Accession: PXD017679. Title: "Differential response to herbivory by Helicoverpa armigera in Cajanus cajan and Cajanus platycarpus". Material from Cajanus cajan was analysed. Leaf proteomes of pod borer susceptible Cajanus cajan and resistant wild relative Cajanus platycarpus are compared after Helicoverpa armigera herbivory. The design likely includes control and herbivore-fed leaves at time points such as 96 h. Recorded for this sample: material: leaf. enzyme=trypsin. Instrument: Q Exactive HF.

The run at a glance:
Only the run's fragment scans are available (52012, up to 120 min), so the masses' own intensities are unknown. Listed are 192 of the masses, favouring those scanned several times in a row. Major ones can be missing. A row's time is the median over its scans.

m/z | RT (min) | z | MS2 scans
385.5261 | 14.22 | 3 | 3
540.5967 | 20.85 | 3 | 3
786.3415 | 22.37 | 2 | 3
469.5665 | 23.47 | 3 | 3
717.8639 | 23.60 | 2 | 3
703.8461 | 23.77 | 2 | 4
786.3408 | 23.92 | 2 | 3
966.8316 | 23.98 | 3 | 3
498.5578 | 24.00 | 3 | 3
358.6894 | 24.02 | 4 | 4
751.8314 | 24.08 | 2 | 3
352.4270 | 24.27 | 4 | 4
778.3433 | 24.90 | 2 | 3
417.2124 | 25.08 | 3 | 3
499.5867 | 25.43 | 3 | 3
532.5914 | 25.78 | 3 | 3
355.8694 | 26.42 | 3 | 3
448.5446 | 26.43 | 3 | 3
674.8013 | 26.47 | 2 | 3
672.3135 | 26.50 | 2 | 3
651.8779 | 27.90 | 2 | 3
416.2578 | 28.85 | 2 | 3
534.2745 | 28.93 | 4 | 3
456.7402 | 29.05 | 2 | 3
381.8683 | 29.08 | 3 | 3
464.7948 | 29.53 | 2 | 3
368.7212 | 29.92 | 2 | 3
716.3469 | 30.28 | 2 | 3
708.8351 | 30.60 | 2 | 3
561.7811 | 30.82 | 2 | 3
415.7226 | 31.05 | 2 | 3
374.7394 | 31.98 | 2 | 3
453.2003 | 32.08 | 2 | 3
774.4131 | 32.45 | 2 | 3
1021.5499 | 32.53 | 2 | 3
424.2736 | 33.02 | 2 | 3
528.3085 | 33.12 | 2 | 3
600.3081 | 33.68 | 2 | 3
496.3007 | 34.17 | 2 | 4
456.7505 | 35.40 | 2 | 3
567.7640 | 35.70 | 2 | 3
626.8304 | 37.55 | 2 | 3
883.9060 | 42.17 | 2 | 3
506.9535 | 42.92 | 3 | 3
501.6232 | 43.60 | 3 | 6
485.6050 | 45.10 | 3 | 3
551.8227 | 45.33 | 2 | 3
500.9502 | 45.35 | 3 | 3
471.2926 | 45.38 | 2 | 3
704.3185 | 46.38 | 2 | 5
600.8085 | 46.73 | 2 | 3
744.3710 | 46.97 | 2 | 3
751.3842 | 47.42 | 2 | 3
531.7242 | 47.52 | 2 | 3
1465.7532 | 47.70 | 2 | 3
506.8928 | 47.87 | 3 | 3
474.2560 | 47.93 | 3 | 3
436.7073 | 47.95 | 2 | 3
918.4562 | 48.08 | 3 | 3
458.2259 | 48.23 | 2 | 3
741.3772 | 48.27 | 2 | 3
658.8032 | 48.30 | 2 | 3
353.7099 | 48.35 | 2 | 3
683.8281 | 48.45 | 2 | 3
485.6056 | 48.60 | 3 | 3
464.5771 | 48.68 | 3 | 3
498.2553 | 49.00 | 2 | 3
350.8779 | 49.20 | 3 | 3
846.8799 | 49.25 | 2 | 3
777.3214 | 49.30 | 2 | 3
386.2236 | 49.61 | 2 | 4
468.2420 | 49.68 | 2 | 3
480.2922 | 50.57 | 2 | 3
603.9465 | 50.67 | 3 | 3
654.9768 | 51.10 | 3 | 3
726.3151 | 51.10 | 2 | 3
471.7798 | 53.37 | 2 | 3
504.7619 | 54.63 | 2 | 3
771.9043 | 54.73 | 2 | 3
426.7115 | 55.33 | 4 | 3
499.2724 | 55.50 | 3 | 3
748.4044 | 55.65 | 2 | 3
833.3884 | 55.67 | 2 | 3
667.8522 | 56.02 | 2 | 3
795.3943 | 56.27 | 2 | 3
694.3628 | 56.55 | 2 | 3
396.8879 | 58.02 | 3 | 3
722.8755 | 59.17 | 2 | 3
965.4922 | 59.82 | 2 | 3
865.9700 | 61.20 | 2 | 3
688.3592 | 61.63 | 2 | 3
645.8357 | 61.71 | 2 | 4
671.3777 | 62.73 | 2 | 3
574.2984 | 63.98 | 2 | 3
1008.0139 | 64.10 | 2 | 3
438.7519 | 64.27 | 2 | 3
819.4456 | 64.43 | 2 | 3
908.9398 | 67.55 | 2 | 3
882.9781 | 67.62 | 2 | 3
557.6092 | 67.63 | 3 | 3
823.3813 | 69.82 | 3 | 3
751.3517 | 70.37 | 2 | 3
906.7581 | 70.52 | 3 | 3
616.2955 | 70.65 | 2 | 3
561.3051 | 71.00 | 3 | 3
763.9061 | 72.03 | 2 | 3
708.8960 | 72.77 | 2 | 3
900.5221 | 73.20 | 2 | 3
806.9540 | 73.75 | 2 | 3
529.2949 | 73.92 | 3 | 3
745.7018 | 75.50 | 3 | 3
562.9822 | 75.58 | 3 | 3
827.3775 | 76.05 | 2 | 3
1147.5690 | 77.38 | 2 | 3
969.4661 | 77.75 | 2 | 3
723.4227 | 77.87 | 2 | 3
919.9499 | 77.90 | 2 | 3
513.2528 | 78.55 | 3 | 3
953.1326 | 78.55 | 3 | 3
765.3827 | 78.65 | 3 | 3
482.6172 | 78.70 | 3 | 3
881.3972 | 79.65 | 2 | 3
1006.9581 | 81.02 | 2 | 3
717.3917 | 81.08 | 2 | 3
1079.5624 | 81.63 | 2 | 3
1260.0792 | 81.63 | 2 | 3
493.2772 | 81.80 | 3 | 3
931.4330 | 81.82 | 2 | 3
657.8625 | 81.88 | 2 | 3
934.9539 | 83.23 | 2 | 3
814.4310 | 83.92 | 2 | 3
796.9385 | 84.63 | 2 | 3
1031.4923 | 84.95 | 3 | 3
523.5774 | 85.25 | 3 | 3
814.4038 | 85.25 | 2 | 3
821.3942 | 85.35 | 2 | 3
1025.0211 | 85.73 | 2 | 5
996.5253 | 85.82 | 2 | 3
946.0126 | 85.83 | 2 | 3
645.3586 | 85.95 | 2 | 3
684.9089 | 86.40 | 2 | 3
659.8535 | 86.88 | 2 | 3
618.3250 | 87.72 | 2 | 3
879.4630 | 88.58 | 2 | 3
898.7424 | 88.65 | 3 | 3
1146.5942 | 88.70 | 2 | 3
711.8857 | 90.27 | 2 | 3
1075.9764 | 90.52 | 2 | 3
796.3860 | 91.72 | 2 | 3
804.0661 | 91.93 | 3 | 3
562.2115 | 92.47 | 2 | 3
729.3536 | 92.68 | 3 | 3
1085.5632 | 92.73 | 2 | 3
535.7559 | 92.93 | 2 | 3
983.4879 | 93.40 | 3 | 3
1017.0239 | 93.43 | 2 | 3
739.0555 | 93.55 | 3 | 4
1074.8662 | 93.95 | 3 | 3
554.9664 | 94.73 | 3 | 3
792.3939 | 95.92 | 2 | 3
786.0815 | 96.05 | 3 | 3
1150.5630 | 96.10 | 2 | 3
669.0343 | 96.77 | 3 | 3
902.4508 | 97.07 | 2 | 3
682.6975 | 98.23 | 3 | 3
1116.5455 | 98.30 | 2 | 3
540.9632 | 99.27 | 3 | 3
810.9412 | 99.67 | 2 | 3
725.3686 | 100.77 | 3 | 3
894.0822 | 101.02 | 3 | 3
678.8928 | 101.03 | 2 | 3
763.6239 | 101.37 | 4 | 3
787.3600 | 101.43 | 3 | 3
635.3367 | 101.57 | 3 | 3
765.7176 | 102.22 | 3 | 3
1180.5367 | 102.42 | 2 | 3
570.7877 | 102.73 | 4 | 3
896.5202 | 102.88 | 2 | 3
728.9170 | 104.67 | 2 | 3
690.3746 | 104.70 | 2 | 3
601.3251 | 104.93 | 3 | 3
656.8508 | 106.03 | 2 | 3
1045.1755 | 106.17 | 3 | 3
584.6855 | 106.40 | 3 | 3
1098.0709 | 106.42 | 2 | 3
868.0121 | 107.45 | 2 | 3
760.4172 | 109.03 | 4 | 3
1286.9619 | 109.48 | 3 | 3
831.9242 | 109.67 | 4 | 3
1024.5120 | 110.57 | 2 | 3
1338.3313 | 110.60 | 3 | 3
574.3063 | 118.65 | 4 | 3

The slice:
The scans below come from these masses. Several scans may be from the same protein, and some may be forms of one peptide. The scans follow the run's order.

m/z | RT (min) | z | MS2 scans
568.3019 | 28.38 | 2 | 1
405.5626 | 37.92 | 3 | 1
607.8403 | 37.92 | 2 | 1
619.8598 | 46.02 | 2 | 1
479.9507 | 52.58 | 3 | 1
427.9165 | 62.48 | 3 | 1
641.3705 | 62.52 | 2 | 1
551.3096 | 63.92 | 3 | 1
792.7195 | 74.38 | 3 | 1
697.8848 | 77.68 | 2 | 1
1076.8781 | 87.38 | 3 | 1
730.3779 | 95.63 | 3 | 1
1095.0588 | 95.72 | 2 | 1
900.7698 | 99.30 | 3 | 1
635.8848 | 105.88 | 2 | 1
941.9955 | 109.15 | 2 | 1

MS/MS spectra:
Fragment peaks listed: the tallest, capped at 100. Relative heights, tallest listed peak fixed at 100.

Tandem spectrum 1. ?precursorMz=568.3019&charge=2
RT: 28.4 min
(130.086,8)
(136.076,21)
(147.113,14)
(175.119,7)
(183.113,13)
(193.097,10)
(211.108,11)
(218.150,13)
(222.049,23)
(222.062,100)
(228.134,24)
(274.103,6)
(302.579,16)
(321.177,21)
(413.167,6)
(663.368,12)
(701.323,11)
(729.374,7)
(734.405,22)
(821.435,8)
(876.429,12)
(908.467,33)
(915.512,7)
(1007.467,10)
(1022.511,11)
Labelled peaks: 147.113 (y1); 321.177 (y3); 663.368 (y6); 734.405 (y7); 821.435 (y8); 908.467 (y9); 1022.511 (y10); 228.134 (b2); 130.086 (y1-NH3); 211.108 (b2-NH3)
Putative peptide: INSSATQLSSK
Certainty: 0.99

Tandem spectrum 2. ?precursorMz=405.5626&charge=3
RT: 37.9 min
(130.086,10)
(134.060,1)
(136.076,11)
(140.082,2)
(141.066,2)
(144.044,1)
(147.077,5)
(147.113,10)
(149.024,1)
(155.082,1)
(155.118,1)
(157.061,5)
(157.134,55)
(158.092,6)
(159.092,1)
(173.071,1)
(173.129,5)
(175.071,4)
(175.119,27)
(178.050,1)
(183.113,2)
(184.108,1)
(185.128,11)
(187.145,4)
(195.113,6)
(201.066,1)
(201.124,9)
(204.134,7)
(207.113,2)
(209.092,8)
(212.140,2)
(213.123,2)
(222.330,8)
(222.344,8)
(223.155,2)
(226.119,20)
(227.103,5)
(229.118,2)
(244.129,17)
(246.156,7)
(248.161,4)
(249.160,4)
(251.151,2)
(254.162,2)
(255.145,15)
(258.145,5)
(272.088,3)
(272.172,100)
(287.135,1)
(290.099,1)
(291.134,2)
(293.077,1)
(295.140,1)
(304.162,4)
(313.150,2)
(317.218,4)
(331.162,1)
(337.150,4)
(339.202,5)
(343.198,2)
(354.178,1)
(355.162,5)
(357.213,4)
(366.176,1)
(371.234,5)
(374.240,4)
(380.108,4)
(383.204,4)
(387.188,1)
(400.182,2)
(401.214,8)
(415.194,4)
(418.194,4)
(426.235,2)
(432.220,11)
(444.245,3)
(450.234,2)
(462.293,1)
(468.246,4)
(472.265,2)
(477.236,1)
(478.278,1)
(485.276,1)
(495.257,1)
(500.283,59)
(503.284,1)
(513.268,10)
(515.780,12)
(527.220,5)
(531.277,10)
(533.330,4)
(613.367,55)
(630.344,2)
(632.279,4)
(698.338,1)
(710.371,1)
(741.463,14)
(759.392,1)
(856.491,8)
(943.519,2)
Labelled peaks: 175.119 (y1); 272.172 (y2); 401.214 (y3); 500.283 (y4); 613.367 (y5); 741.463 (y6); 371.234 (y6++); 856.491 (y7); 515.780 (y9++); 185.128 (b2); 158.092 (y1-NH3); 254.162 (y2-H2O); 255.145 (y2-NH3); 383.204 (y3-H2O); 157.134 (a2); 147.077 (internal-SS-CO); 157.061 (internal-SS-H2O); 173.129 (internal-LS-CO); 175.071 (internal-SS); 183.113 (internal-LS-H2O); 201.124 (internal-LS); 209.092 (internal-EP-H2O); 227.103 (internal-EP); 229.118 (internal-VE); 244.129 (internal-DK); 272.088 (internal-SSD-H2O); 290.099 (internal-SSD); 313.150 (internal-SDK-H2O); 331.162 (internal-SDK); 357.213 (internal-DKI); 418.194 (internal-SSDK); 444.245 (internal-SDKI)
Putative peptide: ALSSDKIVEPR
Certainty: 0.99

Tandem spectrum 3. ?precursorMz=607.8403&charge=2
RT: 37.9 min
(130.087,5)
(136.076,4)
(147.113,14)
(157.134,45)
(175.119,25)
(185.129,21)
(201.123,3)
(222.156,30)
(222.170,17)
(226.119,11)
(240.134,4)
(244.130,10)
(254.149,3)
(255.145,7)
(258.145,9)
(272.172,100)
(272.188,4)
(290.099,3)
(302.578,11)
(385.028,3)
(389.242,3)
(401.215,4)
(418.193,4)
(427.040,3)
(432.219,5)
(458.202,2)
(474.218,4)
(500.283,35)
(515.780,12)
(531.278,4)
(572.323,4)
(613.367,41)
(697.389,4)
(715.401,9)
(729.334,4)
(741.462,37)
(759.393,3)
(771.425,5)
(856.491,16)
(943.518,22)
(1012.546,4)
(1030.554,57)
The same neutral mass as scan 2, at another charge and at about the same time. Shared peaks include that scan's y1, y2, y3, y4, y5, y6, y7 and y9++.
Labelled peaks: 175.119 (y1); 272.172 (y2); 401.215 (y3); 500.283 (y4); 613.367 (y5); 741.462 (y6); 856.491 (y7); 1030.554 (y9); 515.780 (y9++); 572.323 (y10++); 185.129 (b2); 474.218 (b5); 715.401 (b7); 943.518 (b9); 255.145 (y2-NH3); 1012.546 (y9-H2O); 254.149 (b3-H2O); 697.389 (b7-H2O); 157.134 (a2); 201.123 (internal-LS); 244.130 (internal-DK); 290.099 (internal-SSD); 418.193 (internal-SSDK)
Putative peptide: ALSSDKIVEPR
Certainty: 0.99

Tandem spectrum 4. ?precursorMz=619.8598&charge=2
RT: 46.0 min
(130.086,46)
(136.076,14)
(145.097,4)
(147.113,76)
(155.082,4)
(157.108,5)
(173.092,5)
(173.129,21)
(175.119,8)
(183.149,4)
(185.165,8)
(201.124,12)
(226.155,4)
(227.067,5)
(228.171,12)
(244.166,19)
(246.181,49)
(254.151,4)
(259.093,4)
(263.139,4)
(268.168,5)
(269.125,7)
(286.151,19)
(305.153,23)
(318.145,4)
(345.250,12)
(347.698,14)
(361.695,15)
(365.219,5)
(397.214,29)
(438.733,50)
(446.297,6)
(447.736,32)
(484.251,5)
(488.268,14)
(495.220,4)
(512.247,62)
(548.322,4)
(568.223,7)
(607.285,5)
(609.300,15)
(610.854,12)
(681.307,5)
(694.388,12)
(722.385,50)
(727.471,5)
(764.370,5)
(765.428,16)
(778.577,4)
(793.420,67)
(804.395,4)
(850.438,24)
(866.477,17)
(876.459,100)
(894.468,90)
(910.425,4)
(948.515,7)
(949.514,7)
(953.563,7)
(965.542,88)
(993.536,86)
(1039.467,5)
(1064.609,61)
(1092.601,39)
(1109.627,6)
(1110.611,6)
Labelled peaks: -
Putative peptide: no peptide assigned

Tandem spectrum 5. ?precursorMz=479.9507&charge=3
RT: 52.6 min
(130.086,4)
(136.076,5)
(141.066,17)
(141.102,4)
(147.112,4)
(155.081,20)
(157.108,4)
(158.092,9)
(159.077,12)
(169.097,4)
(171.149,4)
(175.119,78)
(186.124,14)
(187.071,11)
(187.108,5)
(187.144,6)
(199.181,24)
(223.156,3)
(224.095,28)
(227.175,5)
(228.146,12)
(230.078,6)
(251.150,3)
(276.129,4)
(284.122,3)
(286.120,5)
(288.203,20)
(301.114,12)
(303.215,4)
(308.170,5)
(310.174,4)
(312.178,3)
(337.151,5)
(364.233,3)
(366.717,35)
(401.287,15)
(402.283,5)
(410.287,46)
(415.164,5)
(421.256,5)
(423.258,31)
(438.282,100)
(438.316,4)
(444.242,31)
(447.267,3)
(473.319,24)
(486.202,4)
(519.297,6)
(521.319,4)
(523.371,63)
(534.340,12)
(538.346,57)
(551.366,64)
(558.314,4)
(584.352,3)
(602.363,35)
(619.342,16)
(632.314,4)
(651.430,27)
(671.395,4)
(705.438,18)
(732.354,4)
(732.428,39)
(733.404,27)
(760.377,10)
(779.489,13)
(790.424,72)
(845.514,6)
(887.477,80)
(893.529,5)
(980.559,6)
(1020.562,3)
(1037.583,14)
Labelled peaks: 175.119 (y1); 303.215 (y2); 402.283 (y3); 473.319 (y4); 602.363 (y5); 733.404 (y6); 790.424 (y7); 887.477 (y8); 444.242 (y8++); 228.146 (b2); 438.282 (b4); 551.366 (b5); 705.438 (b7); 157.108 (y1-H2O); 158.092 (y1-NH3); 584.352 (y5-H2O); 308.170 (b3-NH3); 421.256 (b4-NH3); 534.340 (b5-NH3); 410.287 (a4); 523.371 (a5); 141.102 (internal-AP-CO); 155.081 (internal-PG); 169.097 (internal-AP); 199.181 (internal-LI-CO); 227.175 (internal-LI); 286.120 (internal-PGM); 415.164 (internal-PGME); 486.202 (internal-PGMEA)
Putative peptide: RAPLIPGMEAVKR
Certainty: 0.99

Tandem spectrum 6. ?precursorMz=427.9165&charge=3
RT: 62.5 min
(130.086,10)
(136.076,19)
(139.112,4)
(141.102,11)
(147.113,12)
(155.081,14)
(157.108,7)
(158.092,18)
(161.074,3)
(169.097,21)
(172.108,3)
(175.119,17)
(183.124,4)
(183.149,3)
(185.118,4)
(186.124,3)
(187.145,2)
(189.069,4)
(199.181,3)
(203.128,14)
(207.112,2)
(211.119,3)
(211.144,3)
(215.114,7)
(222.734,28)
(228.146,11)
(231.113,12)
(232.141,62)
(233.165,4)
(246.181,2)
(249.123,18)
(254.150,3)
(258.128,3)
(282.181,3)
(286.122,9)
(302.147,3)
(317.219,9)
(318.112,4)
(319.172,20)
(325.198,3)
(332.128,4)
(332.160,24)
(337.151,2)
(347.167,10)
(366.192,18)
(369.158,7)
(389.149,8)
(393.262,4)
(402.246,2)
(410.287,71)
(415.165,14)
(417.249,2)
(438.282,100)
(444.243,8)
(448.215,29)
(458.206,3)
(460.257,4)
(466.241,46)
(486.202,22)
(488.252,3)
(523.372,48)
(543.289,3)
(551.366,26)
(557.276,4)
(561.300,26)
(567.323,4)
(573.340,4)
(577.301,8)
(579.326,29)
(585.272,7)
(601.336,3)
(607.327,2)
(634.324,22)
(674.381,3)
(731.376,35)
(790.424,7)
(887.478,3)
Against scan 5, this peptide measures about 156.10 Da lighter. Shared peaks include scan 5's b2, b4 and b5. Shifted by that mass: scan 5's y2 to 147.113 (y1 here), y3 to 246.181 (y2 here), y4 to 317.219 (y3 here), y6 to 577.301 (y5 here), y7 to 634.324 (y6 here).
Labelled peaks: 147.113 (y1); 246.181 (y2); 317.219 (y3); 577.301 (y5); 634.324 (y6); 731.376 (y7); 366.192 (y7++); 228.146 (b2); 325.198 (b3); 438.282 (b4); 551.366 (b5); 130.086 (y1-NH3); 211.119 (b2-NH3); 410.287 (a4); 523.372 (a5); 282.181 (internal-APL); 286.122 (internal-PGM); 318.112 (internal-GME); 332.128 (internal-MEA); 389.149 (internal-GMEA); 415.165 (internal-PGME); 486.202 (internal-PGMEA); 585.272 (internal-PGMEAV)
Putative peptide: RAPLIPGMEAVK
Certainty: 0.99

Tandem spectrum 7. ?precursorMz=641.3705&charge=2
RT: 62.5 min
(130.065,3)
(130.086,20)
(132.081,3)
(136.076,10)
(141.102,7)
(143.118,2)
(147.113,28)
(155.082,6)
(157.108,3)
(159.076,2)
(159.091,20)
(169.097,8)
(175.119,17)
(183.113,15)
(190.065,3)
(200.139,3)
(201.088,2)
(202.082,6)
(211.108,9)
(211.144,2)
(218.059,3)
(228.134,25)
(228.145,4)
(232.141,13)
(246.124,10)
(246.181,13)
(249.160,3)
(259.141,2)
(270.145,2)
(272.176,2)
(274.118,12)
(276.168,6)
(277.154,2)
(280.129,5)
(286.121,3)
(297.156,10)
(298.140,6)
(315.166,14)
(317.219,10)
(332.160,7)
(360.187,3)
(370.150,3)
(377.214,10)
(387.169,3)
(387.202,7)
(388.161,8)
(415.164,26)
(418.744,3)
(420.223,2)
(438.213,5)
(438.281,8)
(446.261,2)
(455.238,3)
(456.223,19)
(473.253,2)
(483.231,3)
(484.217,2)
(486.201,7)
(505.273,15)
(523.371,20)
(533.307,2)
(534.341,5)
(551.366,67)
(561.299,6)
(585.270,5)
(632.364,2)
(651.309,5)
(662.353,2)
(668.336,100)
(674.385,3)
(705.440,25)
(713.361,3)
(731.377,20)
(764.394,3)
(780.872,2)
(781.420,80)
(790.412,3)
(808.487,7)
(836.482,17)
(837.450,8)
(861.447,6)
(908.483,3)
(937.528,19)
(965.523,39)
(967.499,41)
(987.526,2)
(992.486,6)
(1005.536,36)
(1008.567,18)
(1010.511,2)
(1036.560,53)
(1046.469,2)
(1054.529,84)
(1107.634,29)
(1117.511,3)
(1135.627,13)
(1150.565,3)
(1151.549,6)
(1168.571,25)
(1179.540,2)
Same neutral mass as scan 6, at another charge and at about the same time. The peaks in common include that scan's b2, b4, b5, y1, y2, y3 and y7.
Labelled peaks: 147.113 (y1); 246.181 (y2); 317.219 (y3); 446.261 (y4); 731.377 (y7); 228.145 (b2); 438.281 (b4); 551.366 (b5); 705.440 (b7); 836.482 (b8); 418.744 (b8++); 965.523 (b9); 1036.560 (b10); 1135.627 (b11); 130.086 (y1-NH3); 713.361 (y7-H2O); 534.341 (b5-NH3); 523.371 (a5); 808.487 (a8); 937.528 (a9); 1008.567 (a10); 1107.634 (a11); 632.364 (p-H2O++); 286.121 (internal-PGM); 415.164 (internal-PGME); 486.201 (internal-PGMEA); 585.270 (internal-PGMEAV)
Putative peptide: RAPLIPGMEAVK
Certainty: 0.99
Likely also present: INSWIYQTTR, charge 2, m/z 641.33; its peaks: 175.119 (y1); 228.134 (b2); 276.168 (y2); 315.166 (b3); 377.214 (y3); 505.273 (y4); 668.336 (y5); 781.420 (y6); 967.499 (y7); 1054.529 (y8); 1168.571 (y9)

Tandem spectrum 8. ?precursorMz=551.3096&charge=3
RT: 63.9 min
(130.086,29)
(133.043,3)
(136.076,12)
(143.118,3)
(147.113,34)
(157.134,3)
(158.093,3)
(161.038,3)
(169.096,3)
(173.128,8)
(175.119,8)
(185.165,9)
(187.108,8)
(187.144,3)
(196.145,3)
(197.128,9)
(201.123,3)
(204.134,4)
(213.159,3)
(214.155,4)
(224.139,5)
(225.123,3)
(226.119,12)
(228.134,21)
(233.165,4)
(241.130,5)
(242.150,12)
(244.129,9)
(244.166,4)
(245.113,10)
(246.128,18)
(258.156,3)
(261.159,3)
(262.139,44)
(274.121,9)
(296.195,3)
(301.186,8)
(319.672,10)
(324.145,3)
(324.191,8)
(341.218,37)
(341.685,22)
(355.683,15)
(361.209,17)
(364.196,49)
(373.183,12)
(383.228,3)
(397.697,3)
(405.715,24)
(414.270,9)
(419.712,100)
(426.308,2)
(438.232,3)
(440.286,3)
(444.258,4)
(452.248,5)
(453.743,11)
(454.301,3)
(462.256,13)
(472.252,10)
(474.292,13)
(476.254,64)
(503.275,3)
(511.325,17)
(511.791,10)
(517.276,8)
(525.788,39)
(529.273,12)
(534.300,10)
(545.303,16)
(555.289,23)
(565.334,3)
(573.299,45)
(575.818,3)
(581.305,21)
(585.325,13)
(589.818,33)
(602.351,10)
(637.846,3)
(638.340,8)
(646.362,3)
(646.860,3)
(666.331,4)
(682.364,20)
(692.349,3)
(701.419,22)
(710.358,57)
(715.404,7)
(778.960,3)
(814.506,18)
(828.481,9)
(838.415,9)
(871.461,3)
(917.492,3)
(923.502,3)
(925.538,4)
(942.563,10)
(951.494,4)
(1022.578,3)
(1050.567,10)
Labelled peaks: 147.113 (y1); 262.139 (y2); 361.209 (y3); 474.292 (y4); 602.351 (y5); 701.419 (y6); 814.506 (y7); 942.563 (y8); 258.156 (b2); 373.183 (b3); 472.252 (b4); 573.299 (b5); 710.358 (b6); 355.683 (b6++); 838.415 (b7); 419.712 (b7++); 951.494 (b8); 476.254 (b8++); 1050.567 (b9); 525.788 (b9++); 589.818 (b10++); 646.362 (b11++); 130.086 (y1-NH3); 244.129 (y2-H2O); 245.113 (y2-NH3); 585.325 (y5-NH3); 925.538 (y8-NH3); 241.130 (b2-NH3); 555.289 (b5-H2O); 692.349 (b6-H2O); 517.276 (b9-NH3++); 581.305 (b10-NH3++); 637.846 (b11-NH3++); 444.258 (a4); 682.364 (a6); 923.502 (a8); 1022.578 (a9); 545.303 (p-H2O+++); 173.128 (internal-VT-CO); 185.165 (internal-LV-CO); 201.123 (internal-VT); 213.159 (internal-LV); 214.155 (internal-QL-CO); 228.134 (internal-VQ); 242.150 (internal-QL); 341.218 (internal-QLV); 440.286 (internal-VQLV); 454.301 (internal-LVQL); 646.860 (b11++ M+1)
Putative peptide: TRDVTHQLVQLVDK
Certainty: 0.99

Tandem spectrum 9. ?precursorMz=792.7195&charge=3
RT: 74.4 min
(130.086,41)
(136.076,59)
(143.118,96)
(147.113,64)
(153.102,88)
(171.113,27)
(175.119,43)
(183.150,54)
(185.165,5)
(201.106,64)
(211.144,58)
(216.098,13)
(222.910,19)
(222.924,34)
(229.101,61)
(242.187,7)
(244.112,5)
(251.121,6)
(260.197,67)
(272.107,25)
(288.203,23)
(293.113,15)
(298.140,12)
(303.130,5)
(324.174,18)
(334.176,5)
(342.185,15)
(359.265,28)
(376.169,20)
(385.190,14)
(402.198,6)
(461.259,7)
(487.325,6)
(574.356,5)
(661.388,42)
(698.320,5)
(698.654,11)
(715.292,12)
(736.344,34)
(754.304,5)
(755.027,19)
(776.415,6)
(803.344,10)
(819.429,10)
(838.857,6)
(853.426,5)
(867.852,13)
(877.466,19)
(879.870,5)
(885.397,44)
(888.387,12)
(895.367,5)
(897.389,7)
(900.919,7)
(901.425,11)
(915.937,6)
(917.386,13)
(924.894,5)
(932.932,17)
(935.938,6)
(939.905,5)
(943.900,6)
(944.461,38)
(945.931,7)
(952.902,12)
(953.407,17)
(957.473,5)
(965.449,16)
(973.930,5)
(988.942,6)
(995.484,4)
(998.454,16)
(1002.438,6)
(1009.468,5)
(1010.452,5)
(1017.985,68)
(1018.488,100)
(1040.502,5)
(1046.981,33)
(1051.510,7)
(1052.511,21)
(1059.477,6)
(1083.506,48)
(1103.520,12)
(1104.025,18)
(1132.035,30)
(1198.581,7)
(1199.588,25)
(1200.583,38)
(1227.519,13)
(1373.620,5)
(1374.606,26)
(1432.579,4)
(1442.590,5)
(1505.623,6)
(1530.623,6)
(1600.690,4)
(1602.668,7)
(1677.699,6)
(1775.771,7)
Labelled peaks: -
Putative peptide: not identified

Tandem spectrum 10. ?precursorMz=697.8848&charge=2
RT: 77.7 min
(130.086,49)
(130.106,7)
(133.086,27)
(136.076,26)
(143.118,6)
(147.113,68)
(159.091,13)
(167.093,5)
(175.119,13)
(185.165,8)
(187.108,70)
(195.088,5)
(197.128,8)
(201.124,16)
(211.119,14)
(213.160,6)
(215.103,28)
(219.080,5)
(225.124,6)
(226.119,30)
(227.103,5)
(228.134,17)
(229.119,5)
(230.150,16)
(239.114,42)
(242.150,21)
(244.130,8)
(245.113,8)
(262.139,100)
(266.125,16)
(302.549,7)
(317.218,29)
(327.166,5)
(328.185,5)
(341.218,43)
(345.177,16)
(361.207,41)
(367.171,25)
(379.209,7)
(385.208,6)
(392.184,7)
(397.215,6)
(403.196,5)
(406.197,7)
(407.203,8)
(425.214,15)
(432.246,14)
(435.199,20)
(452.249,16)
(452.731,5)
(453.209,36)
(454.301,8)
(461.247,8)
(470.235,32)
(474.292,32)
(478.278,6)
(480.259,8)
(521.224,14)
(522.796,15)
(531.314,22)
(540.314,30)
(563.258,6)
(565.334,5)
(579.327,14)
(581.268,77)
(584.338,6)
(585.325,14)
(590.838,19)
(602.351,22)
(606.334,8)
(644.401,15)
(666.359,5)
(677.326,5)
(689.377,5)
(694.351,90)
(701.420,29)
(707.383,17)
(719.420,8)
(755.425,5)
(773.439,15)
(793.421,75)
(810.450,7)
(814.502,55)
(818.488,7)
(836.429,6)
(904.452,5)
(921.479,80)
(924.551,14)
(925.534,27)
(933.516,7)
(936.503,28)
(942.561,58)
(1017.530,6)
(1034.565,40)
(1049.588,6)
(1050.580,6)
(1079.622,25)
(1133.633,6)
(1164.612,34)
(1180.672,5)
Relative to scan 8, the neutral mass is about 257.15 Da lighter. The peaks in common include that scan's y1, y2, y3, y4, y5, y6, y7 and y8. Shifted by that mass: that scan's b4 to 215.103 (b2 here), b6 to 453.209 (b4 here), b7 to 581.268 (b5 here), b8 to 694.351 (b6 here), b9 to 793.421 (b7 here).
Labelled peaks: 147.113 (y1); 262.139 (y2); 361.207 (y3); 474.292 (y4); 602.351 (y5); 701.420 (y6); 814.502 (y7); 942.561 (y8); 1079.622 (y9); 540.314 (y9++); 1180.672 (y10); 590.838 (y10++); 215.103 (b2); 453.209 (b4); 581.268 (b5); 694.351 (b6); 793.421 (b7); 397.215 (b7++); 921.479 (b8); 461.247 (b8++); 1034.565 (b9); 1133.633 (b10); 130.086 (y1-NH3); 244.130 (y2-H2O); 245.113 (y2-NH3); 584.338 (y5-H2O); 585.325 (y5-NH3); 924.551 (y8-H2O); 925.534 (y8-NH3); 531.314 (y9-H2O++); 435.199 (b4-H2O); 563.258 (b5-H2O); 677.326 (b6-NH3); 904.452 (b8-NH3); 452.731 (b8-NH3++); 1017.530 (b9-NH3); 187.108 (a2); 425.214 (a4); 666.359 (a6); 689.377 (p-NH3++); 185.165 (internal-LV-CO); 201.124 (internal-VT); 211.119 (internal-TH-CO); 213.160 (internal-LV); 228.134 (internal-VQ); 239.114 (internal-TH); 242.150 (internal-QL); 266.125 (internal-HQ); 328.185 (internal-LVD); 341.218 (internal-QLV); 367.171 (internal-THQ); 379.209 (internal-HQL); 454.301 (internal-LVQL); 478.278 (internal-HQLV); 480.259 (internal-THQL)
Putative peptide: DVTHQLVQLVDK
Certainty: 0.99

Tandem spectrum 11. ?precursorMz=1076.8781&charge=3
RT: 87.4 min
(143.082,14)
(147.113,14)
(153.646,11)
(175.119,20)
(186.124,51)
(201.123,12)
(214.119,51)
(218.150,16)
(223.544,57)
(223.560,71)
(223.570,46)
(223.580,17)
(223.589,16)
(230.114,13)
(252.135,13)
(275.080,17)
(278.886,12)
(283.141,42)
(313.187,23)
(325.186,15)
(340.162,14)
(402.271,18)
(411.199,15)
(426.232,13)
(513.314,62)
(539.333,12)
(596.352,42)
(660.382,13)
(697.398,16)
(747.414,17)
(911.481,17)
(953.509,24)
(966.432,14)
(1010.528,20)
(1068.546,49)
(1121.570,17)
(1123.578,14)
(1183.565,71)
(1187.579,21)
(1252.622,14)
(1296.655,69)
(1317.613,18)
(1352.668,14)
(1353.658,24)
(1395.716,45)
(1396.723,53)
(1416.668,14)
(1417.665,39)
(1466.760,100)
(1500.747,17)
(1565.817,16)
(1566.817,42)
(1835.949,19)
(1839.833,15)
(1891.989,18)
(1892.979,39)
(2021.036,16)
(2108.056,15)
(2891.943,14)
Labelled peaks: 147.113 (y1); 218.150 (y2); 402.271 (y4); 539.333 (y5); 596.352 (y6); 697.398 (y7); 953.509 (y9); 1068.546 (y10); 1183.565 (y11); 1296.655 (y12); 1395.716 (y13); 1466.760 (y14); 1565.817 (y15); 1891.989 (y19); 1010.528 (y21++); 143.082 (b2); 201.123 (y2-NH3); 325.186 (b4-H2O); 1317.613 (b15-H2O); 283.141 (internal-GAGP); 1396.723 (y13 M+1); 1566.817 (y15 M+1); 1892.979 (y19 M+1)
Putative peptide: AALSAGAFGC(+57.02)TISGAGPTAVAVIDDQQTGHAIAK picked at isotope +2
Certainty: 0.90

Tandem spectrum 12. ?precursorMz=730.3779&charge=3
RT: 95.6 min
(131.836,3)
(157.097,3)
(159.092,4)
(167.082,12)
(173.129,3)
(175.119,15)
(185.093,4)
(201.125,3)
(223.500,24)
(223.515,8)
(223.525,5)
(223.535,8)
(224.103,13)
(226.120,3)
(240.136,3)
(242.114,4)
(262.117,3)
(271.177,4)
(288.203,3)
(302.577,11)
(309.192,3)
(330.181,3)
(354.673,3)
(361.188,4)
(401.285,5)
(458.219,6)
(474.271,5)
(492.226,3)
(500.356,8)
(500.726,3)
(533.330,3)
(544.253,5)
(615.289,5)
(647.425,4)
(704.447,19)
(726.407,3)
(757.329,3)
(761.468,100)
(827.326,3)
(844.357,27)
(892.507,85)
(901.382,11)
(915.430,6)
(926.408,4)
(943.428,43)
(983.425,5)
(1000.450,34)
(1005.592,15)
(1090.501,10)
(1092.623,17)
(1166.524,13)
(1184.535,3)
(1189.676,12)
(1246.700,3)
Labelled peaks: 175.119 (y1); 288.203 (y2); 401.285 (y3); 500.356 (y4); 647.425 (y5); 704.447 (y6); 761.468 (y7); 892.507 (y8); 1005.592 (y9); 1092.623 (y10); 1189.676 (y11); 1246.700 (y12); 544.253 (b5); 615.289 (b6); 844.357 (b8); 943.428 (b9); 1000.450 (b10); 500.726 (b10++); 1184.535 (b12); 271.177 (y2-NH3); 226.120 (b3-H2O); 827.326 (b8-NH3); 926.408 (b9-NH3); 983.425 (b10-NH3); 1166.524 (b12-H2O); 915.430 (a9); 157.097 (internal-VG); 167.082 (internal-PS-H2O); 173.129 (internal-SI-CO); 185.093 (internal-PS); 201.125 (internal-SI); 224.103 (internal-GPS-H2O); 242.114 (internal-GPS); 262.117 (internal-GGF); 361.188 (internal-GGFV)
Putative peptide: VSGYHADNVGPSIMGGFVLIR
Certainty: 0.99

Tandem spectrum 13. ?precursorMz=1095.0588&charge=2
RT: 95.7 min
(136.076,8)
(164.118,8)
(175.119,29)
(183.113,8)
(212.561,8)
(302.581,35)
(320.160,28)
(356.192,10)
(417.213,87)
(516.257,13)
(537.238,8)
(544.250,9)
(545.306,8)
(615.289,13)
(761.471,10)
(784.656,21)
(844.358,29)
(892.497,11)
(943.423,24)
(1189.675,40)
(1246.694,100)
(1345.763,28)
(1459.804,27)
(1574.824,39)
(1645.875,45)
Same neutral mass as scan 12, at another charge and at about the same time. The peaks in common include scan 12's b6, b8, b9, y1, y7, y8, y11 and y12.
Labelled peaks: 175.119 (y1); 761.471 (y7); 892.497 (y8); 1189.675 (y11); 1246.694 (y12); 1345.763 (y13); 1459.804 (y14); 1574.824 (y15); 1645.875 (y16); 544.250 (b5); 615.289 (b6); 844.358 (b8); 943.423 (b9); 516.257 (a5); 136.076 (immonium Y)
Putative peptide: VSGYHADNVGPSIMGGFVLIR
Certainty: 0.90

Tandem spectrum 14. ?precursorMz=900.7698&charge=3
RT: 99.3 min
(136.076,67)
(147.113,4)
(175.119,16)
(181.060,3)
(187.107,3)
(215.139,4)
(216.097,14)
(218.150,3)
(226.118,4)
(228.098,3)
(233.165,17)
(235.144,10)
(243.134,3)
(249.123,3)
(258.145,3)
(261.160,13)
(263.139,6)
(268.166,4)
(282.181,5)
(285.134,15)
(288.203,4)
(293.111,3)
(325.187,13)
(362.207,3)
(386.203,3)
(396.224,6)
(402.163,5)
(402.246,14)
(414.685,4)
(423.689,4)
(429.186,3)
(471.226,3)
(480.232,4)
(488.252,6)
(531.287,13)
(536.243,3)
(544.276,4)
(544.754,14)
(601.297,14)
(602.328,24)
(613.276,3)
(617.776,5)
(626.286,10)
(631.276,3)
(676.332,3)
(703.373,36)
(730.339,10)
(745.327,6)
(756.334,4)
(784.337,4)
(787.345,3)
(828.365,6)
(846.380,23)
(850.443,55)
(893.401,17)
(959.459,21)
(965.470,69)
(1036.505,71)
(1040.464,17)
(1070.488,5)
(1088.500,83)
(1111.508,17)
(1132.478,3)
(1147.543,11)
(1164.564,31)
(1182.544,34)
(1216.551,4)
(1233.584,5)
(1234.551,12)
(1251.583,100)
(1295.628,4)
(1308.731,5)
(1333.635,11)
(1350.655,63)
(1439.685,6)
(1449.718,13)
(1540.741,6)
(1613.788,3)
Labelled peaks: 175.119 (y1); 288.203 (y2); 402.246 (y3); 531.287 (y4); 602.328 (y5); 703.373 (y6); 850.443 (y7); 965.470 (y8); 1036.505 (y9); 1164.564 (y10); 285.134 (b2); 429.186 (b4); 745.327 (b7); 846.380 (b8); 423.689 (b8++); 959.459 (b9); 480.232 (b9++); 1088.500 (b10); 544.754 (b10++); 626.286 (b11++); 1147.543 (y10-NH3); 1233.584 (y11-H2O); 1333.635 (y12-NH3); 613.276 (b6-H2O); 828.365 (b8-H2O); 414.685 (b8-H2O++); 471.226 (b9-H2O++); 1070.488 (b10-H2O); 536.243 (b10-NH3++); 617.776 (b11-NH3++); 1350.655 (p++); 187.107 (internal-VS); 215.139 (internal-TL); 216.097 (internal-TN); 235.144 (internal-YV-CO); 243.134 (internal-LE); 249.123 (internal-FT); 263.139 (internal-YV); 293.111 (internal-EY); 362.207 (internal-YVV); 386.203 (internal-VSQA); 402.163 (internal-SQAD); 136.076 (immonium Y)
Putative peptide: FHGSTTNTLEYVVSQADFTAENLR
Certainty: 0.99

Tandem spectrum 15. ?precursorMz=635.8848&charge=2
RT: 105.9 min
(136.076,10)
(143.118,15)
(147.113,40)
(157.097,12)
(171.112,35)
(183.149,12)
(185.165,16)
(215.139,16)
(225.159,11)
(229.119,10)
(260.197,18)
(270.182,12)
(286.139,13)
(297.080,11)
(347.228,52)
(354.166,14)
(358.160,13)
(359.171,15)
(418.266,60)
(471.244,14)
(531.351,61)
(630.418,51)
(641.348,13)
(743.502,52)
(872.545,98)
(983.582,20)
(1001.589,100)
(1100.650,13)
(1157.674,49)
Labelled peaks: 147.113 (y1); 260.197 (y2); 347.228 (y3); 418.266 (y4); 531.351 (y5); 630.418 (y6); 743.502 (y7); 872.545 (y8); 1001.589 (y9); 1100.650 (y10); 1157.674 (y11); 171.112 (b2); 270.182 (b3); 641.348 (b6); 983.582 (y9-H2O); 143.118 (a2); 157.097 (internal-GV); 229.119 (internal-VE); 286.139 (internal-GVE); 358.160 (internal-VEE); 471.244 (internal-VEEL)
Putative peptide: LGVEELVLASLK
Certainty: 0.99

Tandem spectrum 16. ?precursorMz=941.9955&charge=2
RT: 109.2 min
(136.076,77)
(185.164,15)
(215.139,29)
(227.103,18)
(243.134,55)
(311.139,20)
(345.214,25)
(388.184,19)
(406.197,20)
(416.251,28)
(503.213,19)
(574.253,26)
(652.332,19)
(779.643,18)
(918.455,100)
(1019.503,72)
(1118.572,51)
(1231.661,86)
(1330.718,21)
Labelled peaks: 345.214 (y3); 416.251 (y4); 918.455 (y8); 1019.503 (y9); 1118.572 (y10); 1231.661 (y11); 1330.718 (y12); 243.134 (b2); 406.197 (b3); 652.332 (b5); 388.184 (b3-H2O); 215.139 (a2); 227.103 (internal-PE); 311.139 (internal-YF); 503.213 (internal-PEFE); 574.253 (internal-PEFEA); 136.076 (immonium Y)
Putative peptide: ELYFVLVTPEFEAPTK
Certainty: 0.99

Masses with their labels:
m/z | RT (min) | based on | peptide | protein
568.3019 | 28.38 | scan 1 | INSSATQLSSK | Transmembrane protein (A0A151T699)
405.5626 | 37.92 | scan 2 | ALSSDKIVEPR | Homoserine kinase (A0A151REK0)
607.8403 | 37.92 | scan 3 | ALSSDKIVEPR | Homoserine kinase (A0A151REK0)
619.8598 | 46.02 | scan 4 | no label | -
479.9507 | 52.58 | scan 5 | RAPLIPGMEAVKR | Homoserine kinase (A0A151REK0)
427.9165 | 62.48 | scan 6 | RAPLIPGMEAVK | Homoserine kinase (A0A151REK0)
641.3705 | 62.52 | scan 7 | RAPLIPGMEAVK | Homoserine kinase (A0A151REK0)
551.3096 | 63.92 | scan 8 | TRDVTHQLVQLVDK | Transmembrane protein (A0A151T699)
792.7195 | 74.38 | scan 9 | no label | -
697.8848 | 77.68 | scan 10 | DVTHQLVQLVDK | Transmembrane protein (A0A151T699)
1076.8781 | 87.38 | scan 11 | AALSAGAFGC(+57.02)TISGAGPTAVAVIDDQQTGHAIAK picked at isotope +2 | Homoserine kinase (A0A151REK0)
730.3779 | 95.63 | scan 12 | VSGYHADNVGPSIMGGFVLIR | Homoserine kinase (A0A151REK0)
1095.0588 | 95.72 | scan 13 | VSGYHADNVGPSIMGGFVLIR | Homoserine kinase (A0A151REK0)
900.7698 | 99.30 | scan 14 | FHGSTTNTLEYVVSQADFTAENLR | Transmembrane protein (A0A151T699)
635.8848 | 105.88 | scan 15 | LGVEELVLASLK | Homoserine kinase (A0A151REK0)
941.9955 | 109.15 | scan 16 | ELYFVLVTPEFEAPTK | Homoserine kinase (A0A151REK0)

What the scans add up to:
- Scans 1, 8, 10 and 14: 4 peptides of Transmembrane protein (KK1_017098, A0A151T699). These scans cover residues 175-198, 232-242 and 354-367 of its 535 residues.
- Scans 2, 3, 5, 6, 7, 11, 12, 13, 15 and 16: 7 peptides of Homoserine kinase (KK1_037554, A0A151REK0). These scans cover residues 116-127, 132-152, 169-184 and 224-281 of its 312 residues.